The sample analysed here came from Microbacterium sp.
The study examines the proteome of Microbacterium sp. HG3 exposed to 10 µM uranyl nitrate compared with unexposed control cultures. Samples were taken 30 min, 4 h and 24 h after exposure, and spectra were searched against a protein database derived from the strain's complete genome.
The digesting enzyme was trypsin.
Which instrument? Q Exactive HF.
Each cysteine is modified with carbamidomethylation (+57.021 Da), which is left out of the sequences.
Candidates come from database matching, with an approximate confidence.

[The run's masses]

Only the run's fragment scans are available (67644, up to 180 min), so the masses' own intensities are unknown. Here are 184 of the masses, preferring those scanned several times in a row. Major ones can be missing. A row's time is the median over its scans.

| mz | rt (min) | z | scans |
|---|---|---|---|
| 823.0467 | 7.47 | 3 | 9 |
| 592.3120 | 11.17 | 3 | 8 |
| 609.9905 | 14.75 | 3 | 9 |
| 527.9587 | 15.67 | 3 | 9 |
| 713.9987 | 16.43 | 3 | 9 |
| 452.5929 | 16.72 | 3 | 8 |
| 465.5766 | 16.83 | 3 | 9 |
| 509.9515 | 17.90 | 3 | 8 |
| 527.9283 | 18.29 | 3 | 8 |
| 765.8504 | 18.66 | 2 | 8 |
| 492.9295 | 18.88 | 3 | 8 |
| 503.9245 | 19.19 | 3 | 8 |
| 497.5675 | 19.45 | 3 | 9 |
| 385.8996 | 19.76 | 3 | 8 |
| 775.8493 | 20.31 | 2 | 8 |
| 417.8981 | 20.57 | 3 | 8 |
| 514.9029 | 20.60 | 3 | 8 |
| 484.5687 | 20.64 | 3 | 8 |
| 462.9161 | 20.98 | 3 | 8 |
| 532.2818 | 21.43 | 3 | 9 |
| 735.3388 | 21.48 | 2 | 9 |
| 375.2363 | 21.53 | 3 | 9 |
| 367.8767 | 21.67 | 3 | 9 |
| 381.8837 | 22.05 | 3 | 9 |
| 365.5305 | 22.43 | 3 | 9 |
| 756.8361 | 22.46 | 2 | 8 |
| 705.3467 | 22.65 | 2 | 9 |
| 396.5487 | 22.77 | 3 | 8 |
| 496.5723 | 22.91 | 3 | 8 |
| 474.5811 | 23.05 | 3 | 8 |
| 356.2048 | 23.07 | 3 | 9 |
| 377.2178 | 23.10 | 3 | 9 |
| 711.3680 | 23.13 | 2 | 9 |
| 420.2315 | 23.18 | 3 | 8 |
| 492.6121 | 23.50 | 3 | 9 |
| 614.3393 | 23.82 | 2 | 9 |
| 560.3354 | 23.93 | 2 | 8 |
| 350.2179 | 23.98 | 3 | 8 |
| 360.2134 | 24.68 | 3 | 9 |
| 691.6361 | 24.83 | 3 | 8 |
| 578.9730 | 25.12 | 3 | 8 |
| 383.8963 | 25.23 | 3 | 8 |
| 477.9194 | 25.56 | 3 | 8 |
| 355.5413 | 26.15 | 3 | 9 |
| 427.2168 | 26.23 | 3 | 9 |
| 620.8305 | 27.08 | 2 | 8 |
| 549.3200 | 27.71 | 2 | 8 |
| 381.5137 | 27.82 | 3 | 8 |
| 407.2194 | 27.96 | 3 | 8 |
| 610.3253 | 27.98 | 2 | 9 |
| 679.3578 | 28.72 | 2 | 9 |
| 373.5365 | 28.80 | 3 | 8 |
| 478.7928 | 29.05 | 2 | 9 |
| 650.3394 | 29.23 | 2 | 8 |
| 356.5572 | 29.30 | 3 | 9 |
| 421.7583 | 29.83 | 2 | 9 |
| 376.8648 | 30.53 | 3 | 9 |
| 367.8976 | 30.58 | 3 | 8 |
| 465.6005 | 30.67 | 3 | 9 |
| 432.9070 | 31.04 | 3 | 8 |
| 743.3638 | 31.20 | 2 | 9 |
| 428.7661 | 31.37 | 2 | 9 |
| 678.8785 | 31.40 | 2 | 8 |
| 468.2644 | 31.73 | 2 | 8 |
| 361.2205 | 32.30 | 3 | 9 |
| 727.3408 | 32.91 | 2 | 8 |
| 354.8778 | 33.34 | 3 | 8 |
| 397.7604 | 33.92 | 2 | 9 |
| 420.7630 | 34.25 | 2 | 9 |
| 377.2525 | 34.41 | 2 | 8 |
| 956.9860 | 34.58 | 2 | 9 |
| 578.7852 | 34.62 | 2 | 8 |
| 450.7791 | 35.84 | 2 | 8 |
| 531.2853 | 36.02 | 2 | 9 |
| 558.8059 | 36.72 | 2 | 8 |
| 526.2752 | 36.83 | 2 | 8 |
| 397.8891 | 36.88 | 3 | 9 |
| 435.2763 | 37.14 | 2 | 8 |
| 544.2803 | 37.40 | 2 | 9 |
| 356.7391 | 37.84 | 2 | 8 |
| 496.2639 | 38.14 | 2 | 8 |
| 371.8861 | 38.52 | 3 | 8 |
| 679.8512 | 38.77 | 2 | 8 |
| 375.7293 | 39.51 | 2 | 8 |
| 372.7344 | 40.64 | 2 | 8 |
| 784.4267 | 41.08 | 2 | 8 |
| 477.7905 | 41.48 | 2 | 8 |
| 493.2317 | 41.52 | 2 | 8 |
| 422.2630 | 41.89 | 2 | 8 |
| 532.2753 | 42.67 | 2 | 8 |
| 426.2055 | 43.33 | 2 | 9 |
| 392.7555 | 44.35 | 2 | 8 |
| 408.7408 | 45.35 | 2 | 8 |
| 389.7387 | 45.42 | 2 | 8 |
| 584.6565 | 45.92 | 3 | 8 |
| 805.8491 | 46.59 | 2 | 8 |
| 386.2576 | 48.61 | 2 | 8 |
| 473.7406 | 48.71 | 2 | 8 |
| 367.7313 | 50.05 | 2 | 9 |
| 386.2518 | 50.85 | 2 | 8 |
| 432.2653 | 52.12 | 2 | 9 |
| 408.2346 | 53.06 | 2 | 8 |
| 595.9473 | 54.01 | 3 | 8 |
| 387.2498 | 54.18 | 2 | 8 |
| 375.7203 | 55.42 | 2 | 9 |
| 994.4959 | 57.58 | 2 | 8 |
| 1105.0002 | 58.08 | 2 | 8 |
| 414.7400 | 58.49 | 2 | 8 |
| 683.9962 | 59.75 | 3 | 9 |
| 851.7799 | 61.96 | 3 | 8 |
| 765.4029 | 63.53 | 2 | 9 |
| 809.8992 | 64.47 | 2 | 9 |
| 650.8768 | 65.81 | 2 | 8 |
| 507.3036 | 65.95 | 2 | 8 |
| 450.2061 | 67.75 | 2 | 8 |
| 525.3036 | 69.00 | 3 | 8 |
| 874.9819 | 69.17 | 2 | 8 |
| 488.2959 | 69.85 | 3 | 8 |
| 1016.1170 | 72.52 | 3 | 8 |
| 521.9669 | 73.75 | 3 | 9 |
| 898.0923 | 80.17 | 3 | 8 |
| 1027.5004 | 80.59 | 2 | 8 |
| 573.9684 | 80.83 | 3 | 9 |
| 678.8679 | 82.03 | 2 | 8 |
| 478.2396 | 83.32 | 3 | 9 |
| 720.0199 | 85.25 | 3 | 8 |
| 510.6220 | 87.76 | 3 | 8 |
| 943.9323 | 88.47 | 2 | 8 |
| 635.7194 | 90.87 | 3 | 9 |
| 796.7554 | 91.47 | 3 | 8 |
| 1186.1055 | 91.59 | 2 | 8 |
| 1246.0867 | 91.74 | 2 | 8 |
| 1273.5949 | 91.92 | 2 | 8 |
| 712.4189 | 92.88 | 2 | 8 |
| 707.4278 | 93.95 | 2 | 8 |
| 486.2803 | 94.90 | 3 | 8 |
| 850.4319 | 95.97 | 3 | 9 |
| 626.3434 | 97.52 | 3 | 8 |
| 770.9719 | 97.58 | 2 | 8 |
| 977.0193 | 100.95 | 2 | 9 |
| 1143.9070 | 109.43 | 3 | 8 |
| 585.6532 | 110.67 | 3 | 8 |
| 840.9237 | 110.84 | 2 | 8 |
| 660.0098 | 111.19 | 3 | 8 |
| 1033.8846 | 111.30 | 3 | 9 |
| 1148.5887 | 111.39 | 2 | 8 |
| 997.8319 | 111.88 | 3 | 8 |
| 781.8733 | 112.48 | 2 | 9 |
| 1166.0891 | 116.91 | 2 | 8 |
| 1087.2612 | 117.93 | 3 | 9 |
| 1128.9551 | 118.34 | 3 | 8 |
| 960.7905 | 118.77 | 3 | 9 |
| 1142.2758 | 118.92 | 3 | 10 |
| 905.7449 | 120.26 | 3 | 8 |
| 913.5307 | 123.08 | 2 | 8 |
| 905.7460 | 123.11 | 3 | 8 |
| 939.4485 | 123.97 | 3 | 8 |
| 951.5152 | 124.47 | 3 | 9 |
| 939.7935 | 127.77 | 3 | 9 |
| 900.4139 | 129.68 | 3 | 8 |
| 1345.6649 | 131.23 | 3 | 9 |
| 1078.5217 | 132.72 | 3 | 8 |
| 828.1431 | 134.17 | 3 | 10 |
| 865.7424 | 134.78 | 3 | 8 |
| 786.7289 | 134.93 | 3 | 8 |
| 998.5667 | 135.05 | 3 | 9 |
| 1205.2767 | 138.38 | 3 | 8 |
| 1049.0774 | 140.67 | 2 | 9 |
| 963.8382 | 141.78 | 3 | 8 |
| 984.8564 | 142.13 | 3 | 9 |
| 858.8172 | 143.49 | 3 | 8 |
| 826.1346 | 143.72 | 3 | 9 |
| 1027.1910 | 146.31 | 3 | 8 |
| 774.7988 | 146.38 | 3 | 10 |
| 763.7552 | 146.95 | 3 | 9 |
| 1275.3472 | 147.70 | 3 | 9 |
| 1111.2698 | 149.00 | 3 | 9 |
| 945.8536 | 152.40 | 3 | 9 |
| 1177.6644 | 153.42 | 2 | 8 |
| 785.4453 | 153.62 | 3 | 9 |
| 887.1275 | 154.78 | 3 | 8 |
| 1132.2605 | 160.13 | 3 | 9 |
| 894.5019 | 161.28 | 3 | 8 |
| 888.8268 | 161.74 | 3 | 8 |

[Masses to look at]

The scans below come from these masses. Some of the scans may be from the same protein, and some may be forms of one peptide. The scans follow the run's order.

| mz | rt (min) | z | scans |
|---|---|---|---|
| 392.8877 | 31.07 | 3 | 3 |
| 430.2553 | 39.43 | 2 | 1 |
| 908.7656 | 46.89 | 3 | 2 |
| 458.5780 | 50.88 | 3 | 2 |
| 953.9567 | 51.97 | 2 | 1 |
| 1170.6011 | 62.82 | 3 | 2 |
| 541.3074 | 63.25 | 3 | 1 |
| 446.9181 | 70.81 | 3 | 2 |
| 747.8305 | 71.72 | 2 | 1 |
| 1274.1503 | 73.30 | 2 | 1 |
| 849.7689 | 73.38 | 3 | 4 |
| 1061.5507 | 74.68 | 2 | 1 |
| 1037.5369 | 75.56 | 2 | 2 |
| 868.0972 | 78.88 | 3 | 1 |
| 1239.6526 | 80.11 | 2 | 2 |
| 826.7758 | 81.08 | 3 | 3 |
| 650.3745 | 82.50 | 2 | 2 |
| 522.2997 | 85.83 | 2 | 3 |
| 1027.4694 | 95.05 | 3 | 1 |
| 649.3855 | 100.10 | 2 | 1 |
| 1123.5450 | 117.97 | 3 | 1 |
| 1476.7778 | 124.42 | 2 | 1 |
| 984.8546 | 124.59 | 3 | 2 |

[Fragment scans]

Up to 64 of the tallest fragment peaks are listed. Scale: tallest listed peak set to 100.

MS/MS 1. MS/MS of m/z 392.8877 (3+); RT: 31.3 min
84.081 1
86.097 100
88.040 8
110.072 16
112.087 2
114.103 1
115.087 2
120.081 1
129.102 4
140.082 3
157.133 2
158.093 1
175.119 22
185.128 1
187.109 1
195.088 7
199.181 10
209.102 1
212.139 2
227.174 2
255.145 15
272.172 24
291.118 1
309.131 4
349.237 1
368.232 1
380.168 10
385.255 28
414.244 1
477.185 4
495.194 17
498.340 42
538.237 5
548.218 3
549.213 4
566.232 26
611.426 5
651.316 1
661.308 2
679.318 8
Suggested sequence: HGNADALILPR
Assignment confidence: 0.99
From: Asparaginase (PWF71_09960, A0AAJ5SJS5, Microbacterium maritypicum)
Matched peaks: 86.097 = imm. L/I | 498.340 = y4 | 385.255 = y3 | 566.232 = b6 | 272.172 = y2 | 175.119 = y1 | 495.194 = b5 | 110.072 = imm. H | 255.145 = y2-NH3 | 199.181 = int. LI-CO | 380.168 = b4 | 679.318 = b7 | 88.040 = imm. D | 195.088 = b2 | 611.426 = y5 | 538.237 = a6 | 309.131 = b3 | 477.185 = b5-H2O | 548.218 = b6-H2O | 227.174 = int. LI | 661.308 = b7-H2O | 157.133 = int. AL-CO | 112.087 = imm. R-NH3 | 291.118 = b3-H2O | 368.232 = y3-NH3 | 158.093 = y1-NH3 | 185.128 = int. AL

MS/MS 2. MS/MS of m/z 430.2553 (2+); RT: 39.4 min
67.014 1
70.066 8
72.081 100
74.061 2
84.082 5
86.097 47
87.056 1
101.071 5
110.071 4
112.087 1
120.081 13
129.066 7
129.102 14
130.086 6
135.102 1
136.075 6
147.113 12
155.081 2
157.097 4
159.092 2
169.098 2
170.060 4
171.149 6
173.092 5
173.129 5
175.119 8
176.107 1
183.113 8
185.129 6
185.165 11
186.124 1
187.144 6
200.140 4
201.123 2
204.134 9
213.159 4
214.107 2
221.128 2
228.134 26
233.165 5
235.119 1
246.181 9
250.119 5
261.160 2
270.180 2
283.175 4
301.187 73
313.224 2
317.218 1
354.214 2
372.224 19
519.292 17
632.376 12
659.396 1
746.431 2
Suggested sequence: AGVLFAPGK
Assignment confidence: 0.99
From: NADP-specific glutamate dehydrogenase (gdhA, A0ACD4B3I3, Microbacterium maritypicum)
Matched peaks: 72.081 = imm. V | 301.187 = y3 | 86.097 = imm. L/I | 228.134 = b3 | 372.224 = y4 | 519.292 = y5 | 129.102 = y1-H2O | 120.081 = imm. F | 632.376 = y6 | 147.113 = y1 | 185.165 = int. VL-CO | 204.134 = y2 | 70.066 = imm. P | 129.066 = b2 | 130.086 = y1-NH3 | 233.165 = int. LF-CO | 101.071 = a2 | 84.082 = imm. K-NH3 | 213.159 = int. VL | 200.140 = a3 | 283.175 = y3-H2O | 157.097 = int. GV | 354.214 = y4-H2O | 270.180 = int. GVL | 155.081 = int. PG | 169.098 = int. AP | 261.160 = int. LF | 186.124 = y2-H2O

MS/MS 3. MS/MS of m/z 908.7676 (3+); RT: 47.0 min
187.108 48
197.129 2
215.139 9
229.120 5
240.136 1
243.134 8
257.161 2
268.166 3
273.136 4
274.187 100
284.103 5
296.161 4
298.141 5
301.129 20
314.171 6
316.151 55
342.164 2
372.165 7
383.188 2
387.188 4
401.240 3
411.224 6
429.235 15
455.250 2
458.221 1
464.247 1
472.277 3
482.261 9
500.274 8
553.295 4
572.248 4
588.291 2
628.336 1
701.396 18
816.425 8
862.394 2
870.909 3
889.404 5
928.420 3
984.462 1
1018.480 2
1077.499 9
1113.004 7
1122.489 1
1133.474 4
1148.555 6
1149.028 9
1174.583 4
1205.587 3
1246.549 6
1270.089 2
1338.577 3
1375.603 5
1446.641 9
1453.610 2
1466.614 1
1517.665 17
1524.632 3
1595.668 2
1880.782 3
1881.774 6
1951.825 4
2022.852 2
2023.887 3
Suggested sequence: SVELAAGELDQGQHDRSDDALGADVR
Assignment confidence: 0.90
From: Glycosyltransferase family 2 protein (F6W70_05895, A0AAD3X5U6, Microbacterium maritypicum)
Matched peaks: 274.187 = y2 | 316.151 = b3 | 187.108 = b2 | 701.396 = y7 | 429.235 = b4 | 215.139 = int. EL-CO | 1077.499 = y20^2 | 482.261 = b5-H2O | 816.425 = y8 | 500.274 = b5 | 243.134 = int. EL | 1113.004 = y21^2 | 314.171 = int. ELA | 411.224 = b4-H2O | 229.120 = int. VE | 298.141 = b3-H2O | 296.161 = int. ELA-H2O | 1174.583 = y11 | 553.295 = b6-H2O | 401.240 = a4 | 2023.887 = b19 | 472.277 = a5 | 1018.480 = y10 | 257.161 = y2-NH3 | 628.336 = b7 | 984.462 = y18^2

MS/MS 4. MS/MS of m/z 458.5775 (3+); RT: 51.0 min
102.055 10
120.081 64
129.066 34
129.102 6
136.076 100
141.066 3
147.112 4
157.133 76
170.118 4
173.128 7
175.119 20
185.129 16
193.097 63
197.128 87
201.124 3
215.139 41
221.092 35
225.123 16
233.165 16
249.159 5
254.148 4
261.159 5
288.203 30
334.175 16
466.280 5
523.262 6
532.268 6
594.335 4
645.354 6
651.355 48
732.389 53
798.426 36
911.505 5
Suggested sequence: EIGYLFGQYRK
Assignment confidence: 0.99
From: NADP-specific glutamate dehydrogenase (gdhA, A0ACD4B3I3, Microbacterium maritypicum)
Matched peaks: 136.076 = imm. Y | 120.081 = imm. F | 651.355 = y5 | 215.139 = a2 | 798.426 = y6 | 334.175 = int. IGY | 225.123 = b2-H2O | 102.055 = a1 | 129.102 = y1-H2O | 466.280 = y3 | 911.505 = y7 | 594.335 = y4 | 147.112 = y1

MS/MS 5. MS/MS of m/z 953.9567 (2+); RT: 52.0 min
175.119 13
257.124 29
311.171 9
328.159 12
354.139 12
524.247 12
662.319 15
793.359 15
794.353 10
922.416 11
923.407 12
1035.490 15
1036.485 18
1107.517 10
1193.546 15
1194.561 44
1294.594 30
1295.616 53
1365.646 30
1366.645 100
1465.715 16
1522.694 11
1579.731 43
Suggested sequence: AANAGGVATSALEMSQN[Deamidated]ASR
Assignment confidence: 0.40
Runners-up: AANAGGVATSALEMSQ[Deamidated]NASR (prob. 0.35)
The doubt is over which residue is modified.
From: NADP-specific glutamate dehydrogenase (gdhA, A0ACD4B3I3, Microbacterium maritypicum), if the peptide is right
Matched peaks (top candidate): 1366.645 = y13 | 1295.616 = y12 | 1194.561 = y11 | 1579.731 = y16 | 257.124 = b3 | 1036.485 = y9 | 1465.715 = y14 | 175.119 = y1 | 524.247 = b7-NH3 | 923.407 = y8 | 328.159 = b4 | 1522.694 = y15 | 794.353 = y7 | 1107.517 = y10

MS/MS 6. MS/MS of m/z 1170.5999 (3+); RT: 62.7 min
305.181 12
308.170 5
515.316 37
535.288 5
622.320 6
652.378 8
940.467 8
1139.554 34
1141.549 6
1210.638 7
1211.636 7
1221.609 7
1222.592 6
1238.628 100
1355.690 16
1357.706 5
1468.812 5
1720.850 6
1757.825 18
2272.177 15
Suggested sequence: unassigned
Part of the spectrum fits: HGIYNQNLQAVPPTGSISYINNSTSSIHPIASK, 3+, precursor 1170.27. Ions: 305.181 = y3 | 308.170 = b3 | 515.316 = y5 | 652.378 = y6 | 940.467 = b8 | 1139.554 = b10 | 1238.628 = b11 | 1355.690 = y13

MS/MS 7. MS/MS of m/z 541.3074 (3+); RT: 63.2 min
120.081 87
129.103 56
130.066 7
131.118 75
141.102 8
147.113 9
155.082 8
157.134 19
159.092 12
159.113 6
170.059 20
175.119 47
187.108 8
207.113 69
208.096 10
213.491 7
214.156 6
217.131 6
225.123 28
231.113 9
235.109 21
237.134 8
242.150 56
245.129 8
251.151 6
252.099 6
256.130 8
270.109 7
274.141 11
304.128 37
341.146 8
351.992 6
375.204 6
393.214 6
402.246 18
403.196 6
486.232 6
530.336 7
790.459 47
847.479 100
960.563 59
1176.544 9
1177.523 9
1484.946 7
Suggested sequence: IQFSSVLGPYKGGLR
Assignment confidence: 0.99
From: NADP-specific glutamate dehydrogenase (gdhA, A0ACD4B3I3, Microbacterium maritypicum)
Matched peaks: 847.479 = y8 | 120.081 = imm. F | 207.113 = int. FS-CO | 960.563 = y9 | 242.150 = b2 | 790.459 = y7 | 175.119 = y1 | 225.123 = b2-NH3 | 235.109 = int. FS | 402.246 = y4 | 274.141 = int. SSV | 155.082 = int. GP | 256.130 = int. SSV-H2O | 187.108 = int. SV | 530.336 = y5 | 159.113 = int. SV-CO | 214.156 = a2

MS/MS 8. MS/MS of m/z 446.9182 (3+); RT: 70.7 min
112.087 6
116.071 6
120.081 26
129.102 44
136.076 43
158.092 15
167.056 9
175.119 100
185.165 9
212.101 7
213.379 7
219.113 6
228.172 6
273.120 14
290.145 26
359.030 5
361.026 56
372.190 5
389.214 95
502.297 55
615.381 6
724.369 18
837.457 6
Suggested sequence: VKAFYDLLVDR
Assignment confidence: 0.98
Matched peaks: 175.119 = y1 | 389.214 = y3 | 502.297 = y4 | 136.076 = imm. Y | 290.145 = y2 | 120.081 = imm. F | 724.369 = b6 | 158.092 = y1-NH3 | 273.120 = y2-NH3 | 228.172 = b2 | 837.457 = b7 | 615.381 = y5 | 112.087 = imm. R-NH3 | 219.113 = int. AF | 372.190 = y3-NH3

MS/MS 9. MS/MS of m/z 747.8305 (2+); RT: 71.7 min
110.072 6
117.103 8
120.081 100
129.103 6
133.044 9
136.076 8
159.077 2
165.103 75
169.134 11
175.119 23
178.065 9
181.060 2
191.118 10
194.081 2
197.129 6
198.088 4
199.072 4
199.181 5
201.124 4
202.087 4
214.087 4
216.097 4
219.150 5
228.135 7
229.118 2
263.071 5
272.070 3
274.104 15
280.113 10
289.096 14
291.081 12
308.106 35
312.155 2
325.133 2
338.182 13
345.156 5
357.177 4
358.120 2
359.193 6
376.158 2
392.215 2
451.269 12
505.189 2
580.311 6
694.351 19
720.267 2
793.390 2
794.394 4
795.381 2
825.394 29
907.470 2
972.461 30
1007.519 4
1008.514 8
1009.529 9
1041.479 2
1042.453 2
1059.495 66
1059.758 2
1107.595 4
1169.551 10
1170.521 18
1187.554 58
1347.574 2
Suggested sequence: FCQSFMNELYR
Assignment confidence: 0.99
From: NADP-specific glutamate dehydrogenase (gdhA, A0ACD4B3I3, Microbacterium maritypicum)
Matched peaks: 120.081 = imm. F | 1059.495 = y8 | 1187.554 = y9 | 308.106 = b2 | 972.461 = y7 | 825.394 = y6 | 175.119 = y1 | 694.351 = y5 | 1170.521 = y9-NH3 | 289.096 = int. CQ | 338.182 = y2 | 451.269 = y3 | 280.113 = a2 | 1169.551 = y9-H2O | 133.044 = imm. C(cam) | 136.076 = imm. Y | 580.311 = y4 | 198.088 = int. QS-H2O | 357.177 = int. NEL | 216.097 = int. QS | 505.189 = b4-H2O | 1041.479 = y8-H2O | 1347.574 = y10

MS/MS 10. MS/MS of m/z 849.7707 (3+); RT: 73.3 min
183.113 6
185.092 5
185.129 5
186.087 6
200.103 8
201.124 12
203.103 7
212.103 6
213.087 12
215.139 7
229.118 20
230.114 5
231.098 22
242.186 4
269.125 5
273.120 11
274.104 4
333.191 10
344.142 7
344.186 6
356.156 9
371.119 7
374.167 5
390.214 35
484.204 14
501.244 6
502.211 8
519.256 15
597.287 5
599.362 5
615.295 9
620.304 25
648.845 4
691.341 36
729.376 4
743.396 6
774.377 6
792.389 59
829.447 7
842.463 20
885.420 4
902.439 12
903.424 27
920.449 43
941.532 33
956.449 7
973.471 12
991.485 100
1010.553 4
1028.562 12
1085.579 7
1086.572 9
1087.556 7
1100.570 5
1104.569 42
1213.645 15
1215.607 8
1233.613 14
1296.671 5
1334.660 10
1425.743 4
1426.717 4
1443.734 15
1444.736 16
Suggested sequence: IDDGTLKVVSGQTEIAQTATEGWK
Assignment confidence: 0.99
Matched peaks: 991.485 = y9 | 792.389 = y7 | 920.449 = y8 | 1104.569 = y10 | 691.341 = y6 | 390.214 = y3 | 941.532 = b9 | 903.424 = y8-NH3 | 620.304 = y5 | 231.098 = int. TE | 229.118 = b2 | 842.463 = b8 | 1444.736 = b14 isotope | 1213.645 = b12 | 1443.734 = b14 | 519.256 = y4 | 1233.613 = y11 | 484.204 = b5-H2O | 973.471 = y9-H2O | 902.439 = y8-H2O | 213.087 = int. TE-H2O | 1028.562 = b10 | 201.124 = a2 | 273.120 = int. SGQ | 1334.660 = y12 | 333.191 = y2 | 615.295 = b6 | 502.211 = b5 | 1215.607 = y11-H2O | 200.103 = int. AQ | 203.103 = int. TE-CO | 344.142 = b3 | 1085.579 = b11 | 215.139 = int. TL | 743.396 = b7 | 774.377 = y7-H2O | 212.103 = int. QT-H2O | 186.087 = int. GQ | 501.244 = y4-H2O | 185.129 = int. IA | 230.114 = int. QT | 597.287 = b6-H2O | 374.167 = int. SGQT | 1296.671 = b13-H2O | 1426.717 = b14-NH3 | 242.186 = int. LK | 1010.553 = b10-H2O | 274.104 = int. DGT | 648.845 = b13-H2O^2

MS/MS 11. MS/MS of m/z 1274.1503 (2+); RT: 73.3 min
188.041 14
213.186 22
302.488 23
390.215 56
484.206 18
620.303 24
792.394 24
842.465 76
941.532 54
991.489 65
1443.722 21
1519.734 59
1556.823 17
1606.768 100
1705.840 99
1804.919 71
Same neutral mass as scan 10, at another charge and at about the same time. The peaks in common include scan 10's b8, b9, b14, y3, y5, y7 and y9.
Suggested sequence: IDDGTLKVVSGQTEIAQTATEGWK
Assignment confidence: 0.90
Matched peaks: 1606.768 = y15 | 1705.840 = y16 | 842.465 = b8 | 1804.919 = y17 | 991.489 = y9 | 1519.734 = y14 | 390.215 = y3 | 941.532 = b9 | 620.303 = y5 | 792.394 = y7 | 1443.722 = b14 | 484.206 = b5-H2O | 1556.823 = b15

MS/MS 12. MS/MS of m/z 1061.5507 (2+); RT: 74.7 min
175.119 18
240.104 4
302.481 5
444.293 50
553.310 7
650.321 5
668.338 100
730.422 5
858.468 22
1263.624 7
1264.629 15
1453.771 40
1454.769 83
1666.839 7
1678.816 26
Suggested sequence: DALRPDPALAGADEGLDLGVR via the M+1 peak
Assignment confidence: 0.90
From: Glycosyltransferase family 2 protein (F6W70_05895, A0AAD3X5U6, Microbacterium maritypicum)
Matched peaks: 668.338 = b6 | 1454.769 = y15 isotope | 444.293 = y4 | 1453.771 = y15 | 858.468 = y8 | 175.119 = y1 | 1264.629 = b13 isotope | 1263.624 = b13 | 553.310 = b5 | 650.321 = b6-H2O

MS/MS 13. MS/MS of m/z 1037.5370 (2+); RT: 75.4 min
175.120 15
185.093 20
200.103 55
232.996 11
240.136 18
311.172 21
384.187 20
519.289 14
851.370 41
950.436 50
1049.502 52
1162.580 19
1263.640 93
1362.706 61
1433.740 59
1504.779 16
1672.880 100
Suggested sequence: AQTTPAAAVTLVVCGDASSVR
Assignment confidence: 0.99
From: Glycosyltransferase family 2 protein (F6W70_05895, A0AAD3X5U6, Microbacterium maritypicum)
Matched peaks: 1672.880 = y17 | 1263.640 = y12 | 1362.706 = y13 | 1433.740 = y14 | 200.103 = b2 | 1049.502 = y10 | 950.436 = y9 | 851.370 = y8 | 311.172 = int. PAAA | 384.187 = b4-H2O | 1162.580 = y11 | 240.136 = int. PAA | 1504.779 = y15 | 175.120 = y1 | 519.289 = y5

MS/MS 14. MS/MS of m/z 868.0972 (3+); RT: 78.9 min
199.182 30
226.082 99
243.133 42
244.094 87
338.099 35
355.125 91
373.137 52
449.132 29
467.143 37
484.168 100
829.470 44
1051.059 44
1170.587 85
Suggested sequence: ENEELLFNAQSRPEDLQVAGWR via the M+1 peak
Assignment confidence: 0.50
Runners-up: ENEELLFN[Deamidated]AQSRPEDLQVAGWR (prob. 0.05)
Deamidation and a 13C precursor both add about 1 Da.
Matched peaks (top candidate): 484.168 = b4-H2O | 226.082 = b2-H2O | 355.125 = b3-H2O | 244.094 = b2 | 1170.587 = y10 | 373.137 = b3 | 829.470 = y7 | 243.133 = int. EL

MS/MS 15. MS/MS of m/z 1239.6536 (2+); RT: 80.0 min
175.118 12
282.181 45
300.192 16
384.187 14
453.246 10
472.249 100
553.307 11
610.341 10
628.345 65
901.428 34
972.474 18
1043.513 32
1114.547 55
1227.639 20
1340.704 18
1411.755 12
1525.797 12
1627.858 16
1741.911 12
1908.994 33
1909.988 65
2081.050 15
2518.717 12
Suggested sequence: VTVVGNPANTNALIAAASADGVPAER
Assignment confidence: 0.99
Matched peaks: 472.249 = y4 | 1909.988 = y20 isotope | 628.345 = y6 | 1114.547 = y12 | 282.181 = b3-H2O | 901.428 = y9 | 1908.994 = y20 | 1043.513 = y11 | 1227.639 = y13 | 972.474 = y10 | 1340.704 = y14 | 300.192 = b3 | 384.187 = int. PANT | 1525.797 = y16 | 1411.755 = y15 | 175.118 = y1 | 553.307 = b6-NH3 | 610.341 = y6-H2O

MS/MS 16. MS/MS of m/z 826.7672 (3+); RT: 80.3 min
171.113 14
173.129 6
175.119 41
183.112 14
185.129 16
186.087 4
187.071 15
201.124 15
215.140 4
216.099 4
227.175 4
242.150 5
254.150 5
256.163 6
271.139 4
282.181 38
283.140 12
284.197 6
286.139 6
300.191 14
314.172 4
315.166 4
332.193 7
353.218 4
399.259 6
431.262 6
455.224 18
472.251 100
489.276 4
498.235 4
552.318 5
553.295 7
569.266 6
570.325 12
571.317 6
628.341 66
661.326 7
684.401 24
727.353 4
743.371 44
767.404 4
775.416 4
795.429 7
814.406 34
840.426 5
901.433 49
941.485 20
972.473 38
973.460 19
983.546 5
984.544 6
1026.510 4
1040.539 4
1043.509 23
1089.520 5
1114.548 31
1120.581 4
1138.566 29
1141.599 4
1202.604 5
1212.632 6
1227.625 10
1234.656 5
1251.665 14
Same neutral mass as scan 15, at another charge and at about the same time. The peaks in common include scan 15's y1, y4, y6, y9, y10, y11, y12 and y13.
Suggested sequence: VTVVGNPANTNALIAAASADGVPAER
Assignment confidence: 0.99
Matched peaks: 472.251 = y4 | 628.341 = y6 | 901.433 = y9 | 743.371 = y7 | 175.119 = y1 | 282.181 = b3-H2O | 972.473 = y10 | 814.406 = y8 | 1114.548 = y12 | 1043.509 = y11 | 455.224 = y4-NH3 | 185.129 = int. AL | 187.071 = int. AD | 201.124 = b2 | 1251.665 = b13 | 183.112 = b2-H2O | 300.191 = b3 | 570.325 = b6 | 283.140 = int. NPA | 1227.625 = y13 | 553.295 = b6-NH3 | 399.259 = b4 | 569.266 = int. PANTNA | 256.163 = int. VVG | 173.129 = a2 | 571.317 = y5 | 552.318 = b6-H2O | 254.150 = int. GVP | 271.139 = int. VGN | 186.087 = int. AN | 1120.581 = b12-H2O | 216.099 = int. NT | 227.175 = int. LI

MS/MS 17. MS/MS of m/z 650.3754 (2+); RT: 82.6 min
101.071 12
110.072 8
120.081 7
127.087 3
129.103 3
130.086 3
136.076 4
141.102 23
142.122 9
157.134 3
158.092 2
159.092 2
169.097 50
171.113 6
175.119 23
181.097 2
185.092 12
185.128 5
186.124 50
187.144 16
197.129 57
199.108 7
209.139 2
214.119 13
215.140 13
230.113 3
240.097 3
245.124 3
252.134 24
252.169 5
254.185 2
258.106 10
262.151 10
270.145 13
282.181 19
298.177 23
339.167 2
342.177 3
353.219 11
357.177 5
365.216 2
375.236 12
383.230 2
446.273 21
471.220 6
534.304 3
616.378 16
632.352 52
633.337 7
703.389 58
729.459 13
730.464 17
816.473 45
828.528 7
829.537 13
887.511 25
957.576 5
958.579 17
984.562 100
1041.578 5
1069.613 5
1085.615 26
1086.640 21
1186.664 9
Suggested sequence: ITTPAIAWALSR
Assignment confidence: 0.99
Matched peaks: 984.562 = y9 | 703.389 = y6 | 197.129 = b2-H2O | 632.352 = y5 | 169.097 = int. PA | 816.473 = y7 | 1085.615 = y10 | 887.511 = y8 | 252.134 = int. TPA-H2O | 141.102 = int. PA-CO | 175.119 = y1 | 298.177 = b3-H2O | 446.273 = y4 | 282.181 = int. PAI | 187.144 = a2 | 270.145 = int. TPA | 215.140 = b2 | 375.236 = y3 | 353.219 = int. PAIA | 262.151 = y2 | 1186.664 = y11 | 199.108 = int. TP | 171.113 = int. TP-CO | 185.128 = int. AI | 157.134 = int. AI-CO | 534.304 = y10-H2O^2 | 245.124 = y2-NH3 | 383.230 = int. TPAI | 158.092 = y1-NH3 | 181.097 = int. TP-H2O | 159.092 = imm. W

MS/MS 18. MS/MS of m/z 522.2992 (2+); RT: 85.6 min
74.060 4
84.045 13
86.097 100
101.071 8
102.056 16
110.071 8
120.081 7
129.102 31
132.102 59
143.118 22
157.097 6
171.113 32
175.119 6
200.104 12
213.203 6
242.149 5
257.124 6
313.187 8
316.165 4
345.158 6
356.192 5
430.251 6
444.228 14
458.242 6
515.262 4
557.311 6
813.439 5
Suggested sequence: VAAAMLAQGVI
Assignment confidence: 0.99
From: NADP-specific glutamate dehydrogenase (gdhA, A0ACD4B3I3, Microbacterium maritypicum)
Matched peaks: 86.097 = imm. L/I | 132.102 = y1 | 171.113 = b2 | 129.102 = int. GV-CO | 143.118 = a2 | 444.228 = b5 | 84.045 = imm. Q-NH3 | 200.104 = int. AQ | 313.187 = b4 | 101.071 = imm. Q | 557.311 = b6 | 157.097 = int. GV | 257.124 = int. AQG | 345.158 = int. AAAM | 242.149 = b3 | 356.192 = int. AQGV

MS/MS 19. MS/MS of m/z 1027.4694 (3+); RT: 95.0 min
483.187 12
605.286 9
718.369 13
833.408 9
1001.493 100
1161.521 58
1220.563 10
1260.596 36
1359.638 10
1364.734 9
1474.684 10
Suggested sequence: GFYDFEGKYLGGDGVDVVCPADLTEAER via the M+1 peak
Assignment confidence: 0.90
Matched peaks: 1001.493 = y9 | 1161.521 = y10 | 1260.596 = y11 | 718.369 = y6 | 483.187 = b4 | 1474.684 = y13 | 1220.563 = b10 | 1359.638 = y12 | 605.286 = y5 | 833.408 = y7

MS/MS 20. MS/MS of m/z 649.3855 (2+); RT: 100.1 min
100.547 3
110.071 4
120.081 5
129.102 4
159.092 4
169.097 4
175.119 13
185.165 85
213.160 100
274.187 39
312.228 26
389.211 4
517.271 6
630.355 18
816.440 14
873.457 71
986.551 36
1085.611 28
Suggested sequence: LVVLGWLQDVR
Assignment confidence: 0.99
From: Probable replication restart protein PriA (priA, A0AAJ6AQR5, Microbacterium maritypicum)
Matched peaks: 213.160 = b2 | 185.165 = a2 | 873.457 = y7 | 274.187 = y2 | 986.551 = y8 | 1085.611 = y9 | 312.228 = b3 | 630.355 = y5 | 816.440 = y6 | 175.119 = y1 | 517.271 = y4 | 389.211 = y3 | 159.092 = imm. W

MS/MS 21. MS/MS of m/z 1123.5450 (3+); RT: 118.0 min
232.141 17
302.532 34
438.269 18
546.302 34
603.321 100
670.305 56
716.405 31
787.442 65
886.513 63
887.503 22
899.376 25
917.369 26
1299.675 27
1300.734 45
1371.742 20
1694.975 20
Suggested sequence: SEDEAQWAPGESALDPDVVAGADAVVALGGASVGR via the M+2 peak
Assignment confidence: 0.60
Matched peaks: 603.321 = y7 | 787.442 = y9 | 886.513 = y10 | 546.302 = y6 | 716.405 = y8 | 917.369 = b8 | 232.141 = y2

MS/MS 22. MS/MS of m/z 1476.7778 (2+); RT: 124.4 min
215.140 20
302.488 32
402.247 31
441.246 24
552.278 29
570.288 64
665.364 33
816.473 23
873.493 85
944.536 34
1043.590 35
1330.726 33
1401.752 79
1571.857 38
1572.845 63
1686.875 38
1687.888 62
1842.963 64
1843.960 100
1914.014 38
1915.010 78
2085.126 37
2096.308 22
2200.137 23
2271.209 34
Suggested sequence: ELAQQIADGLAGVDGIASAEVAGPGFINIR
Assignment confidence: 0.90
Matched peaks: 1843.960 = y19 isotope | 873.493 = y8 | 1401.752 = y14 | 1915.010 = y20 isotope | 570.288 = b5 | 1842.963 = y19 | 1687.888 = y17 isotope | 1686.875 = y17 | 1914.014 = y20 | 1571.857 = y16 | 1043.590 = y10 | 944.536 = y9 | 665.364 = b6-H2O | 1330.726 = y13 | 402.247 = y3 | 552.278 = b5-H2O | 441.246 = int. LAQQ | 816.473 = y7 | 215.140 = a2

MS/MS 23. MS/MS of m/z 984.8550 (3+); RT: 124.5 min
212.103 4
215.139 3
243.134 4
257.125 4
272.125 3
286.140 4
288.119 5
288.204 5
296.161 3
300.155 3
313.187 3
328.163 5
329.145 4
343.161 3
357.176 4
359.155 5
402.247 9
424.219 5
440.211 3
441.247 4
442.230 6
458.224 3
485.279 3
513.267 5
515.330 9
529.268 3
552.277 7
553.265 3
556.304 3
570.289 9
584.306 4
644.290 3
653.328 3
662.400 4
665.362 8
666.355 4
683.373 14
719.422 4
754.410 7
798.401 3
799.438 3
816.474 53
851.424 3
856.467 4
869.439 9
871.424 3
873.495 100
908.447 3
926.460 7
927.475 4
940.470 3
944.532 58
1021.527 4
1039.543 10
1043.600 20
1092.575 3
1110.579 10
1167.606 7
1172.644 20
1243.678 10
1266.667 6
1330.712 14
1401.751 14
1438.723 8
Same neutral mass as scan 22, in a different charge state and at about the same time. The peaks in common include scan 22's b5, y3, y7, y8, y9, y10, y13 and y14.
Suggested sequence: ELAQQIADGLAGVDGIASAEVAGPGFINIR
Assignment confidence: 0.99
Matched peaks: 873.495 = y8 | 944.532 = y9 | 816.474 = y7 | 1172.644 = y11 | 1043.600 = y10 | 1330.712 = y13 | 1401.751 = y14 | 683.373 = b6 | 1039.543 = b10 | 1110.579 = b11 | 1243.678 = y12 | 402.247 = y3 | 869.439 = b8 | 570.289 = b5 | 515.330 = y4 | 665.362 = b6-H2O | 1438.723 = b15 | 926.460 = b9 | 1167.606 = b12 | 552.277 = b5-H2O | 754.410 = b7 | 1266.667 = b13 | 442.230 = b4 | 288.119 = int. SAE | 359.155 = int. ASAE | 424.219 = b4-H2O | 288.204 = y2 | 328.163 = int. AQQ | 286.140 = int. DGL | 662.400 = y5 | 243.134 = b2 | 441.247 = int. LAQQ | 357.176 = int. IADG | 212.103 = int. GPG | 257.125 = int. QQ | 856.467 = y8-NH3 | 329.145 = int. GVDG | 719.422 = y6 | 1021.527 = b10-H2O | 272.125 = int. GVD | 908.447 = b9-H2O | 300.155 = int. IAD | 553.265 = b5-NH3 | 313.187 = int. LAQ | 1092.575 = b11-H2O | 343.161 = int. AGVD | 296.161 = b3-H2O | 215.139 = a2 | 851.424 = b8-H2O

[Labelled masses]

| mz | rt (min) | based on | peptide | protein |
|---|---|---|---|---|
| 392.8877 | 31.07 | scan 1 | HGNADALILPR | Asparaginase (A0AAJ5SJS5) |
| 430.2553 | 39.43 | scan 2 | AGVLFAPGK | gdhA |
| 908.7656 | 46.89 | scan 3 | SVELAAGELDQGQHDRSDDALGADVR | Glycosyltransferase family 2 protein (A0AAD3X5U6) |
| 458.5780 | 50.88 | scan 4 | EIGYLFGQYRK | gdhA |
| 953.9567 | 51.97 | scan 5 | AANAGGVATSALEMSQN[Deamidated]ASR (only a guess) | gdhA, if the peptide is right |
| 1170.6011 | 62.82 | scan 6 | unlabelled | - |
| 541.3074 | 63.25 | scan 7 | IQFSSVLGPYKGGLR | gdhA |
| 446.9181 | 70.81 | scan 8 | VKAFYDLLVDR | - |
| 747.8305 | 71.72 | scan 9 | FCQSFMNELYR | gdhA |
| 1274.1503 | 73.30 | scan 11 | IDDGTLKVVSGQTEIAQTATEGWK | - |
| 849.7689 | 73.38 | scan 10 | IDDGTLKVVSGQTEIAQTATEGWK | - |
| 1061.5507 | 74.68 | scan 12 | DALRPDPALAGADEGLDLGVR via the M+1 peak | Glycosyltransferase family 2 protein (A0AAD3X5U6) |
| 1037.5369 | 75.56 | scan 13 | AQTTPAAAVTLVVCGDASSVR | Glycosyltransferase family 2 protein (A0AAD3X5U6) |
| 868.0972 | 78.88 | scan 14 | ENEELLFNAQSRPEDLQVAGWR via the M+1 peak (uncertain) | - |
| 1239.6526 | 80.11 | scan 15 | VTVVGNPANTNALIAAASADGVPAER | - |
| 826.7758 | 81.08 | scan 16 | VTVVGNPANTNALIAAASADGVPAER | - |
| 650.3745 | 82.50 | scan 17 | ITTPAIAWALSR | - |
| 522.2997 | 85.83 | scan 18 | VAAAMLAQGVI | gdhA |
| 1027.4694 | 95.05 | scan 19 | GFYDFEGKYLGGDGVDVVCPADLTEAER via the M+1 peak | - |
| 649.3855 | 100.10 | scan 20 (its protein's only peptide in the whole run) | LVVLGWLQDVR | priA (rests on one peptide) |
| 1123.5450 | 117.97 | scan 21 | SEDEAQWAPGESALDPDVVAGADAVVALGGASVGR via the M+2 peak (uncertain) | - |
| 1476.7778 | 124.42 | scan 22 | ELAQQIADGLAGVDGIASAEVAGPGFINIR | - |
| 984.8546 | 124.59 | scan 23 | ELAQQIADGLAGVDGIASAEVAGPGFINIR | - |

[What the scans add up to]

- Scans 2, 4, 7, 9 and 18: 5 peptides of NADP-specific glutamate dehydrogenase (gdhA, A0ACD4B3I3, Microbacterium maritypicum). These scans cover residues 91-105, 155-165, 184-194, 370-378 and 446-456 of its 456 residues. Scan 5 may belong here too.
- Scans 3, 12 and 13: 3 peptides of Glycosyltransferase family 2 protein (F6W70_05895, A0AAD3X5U6, Microbacterium maritypicum). These scans cover residues 30-50, 144-169 and 179-199 of its 1004 residues.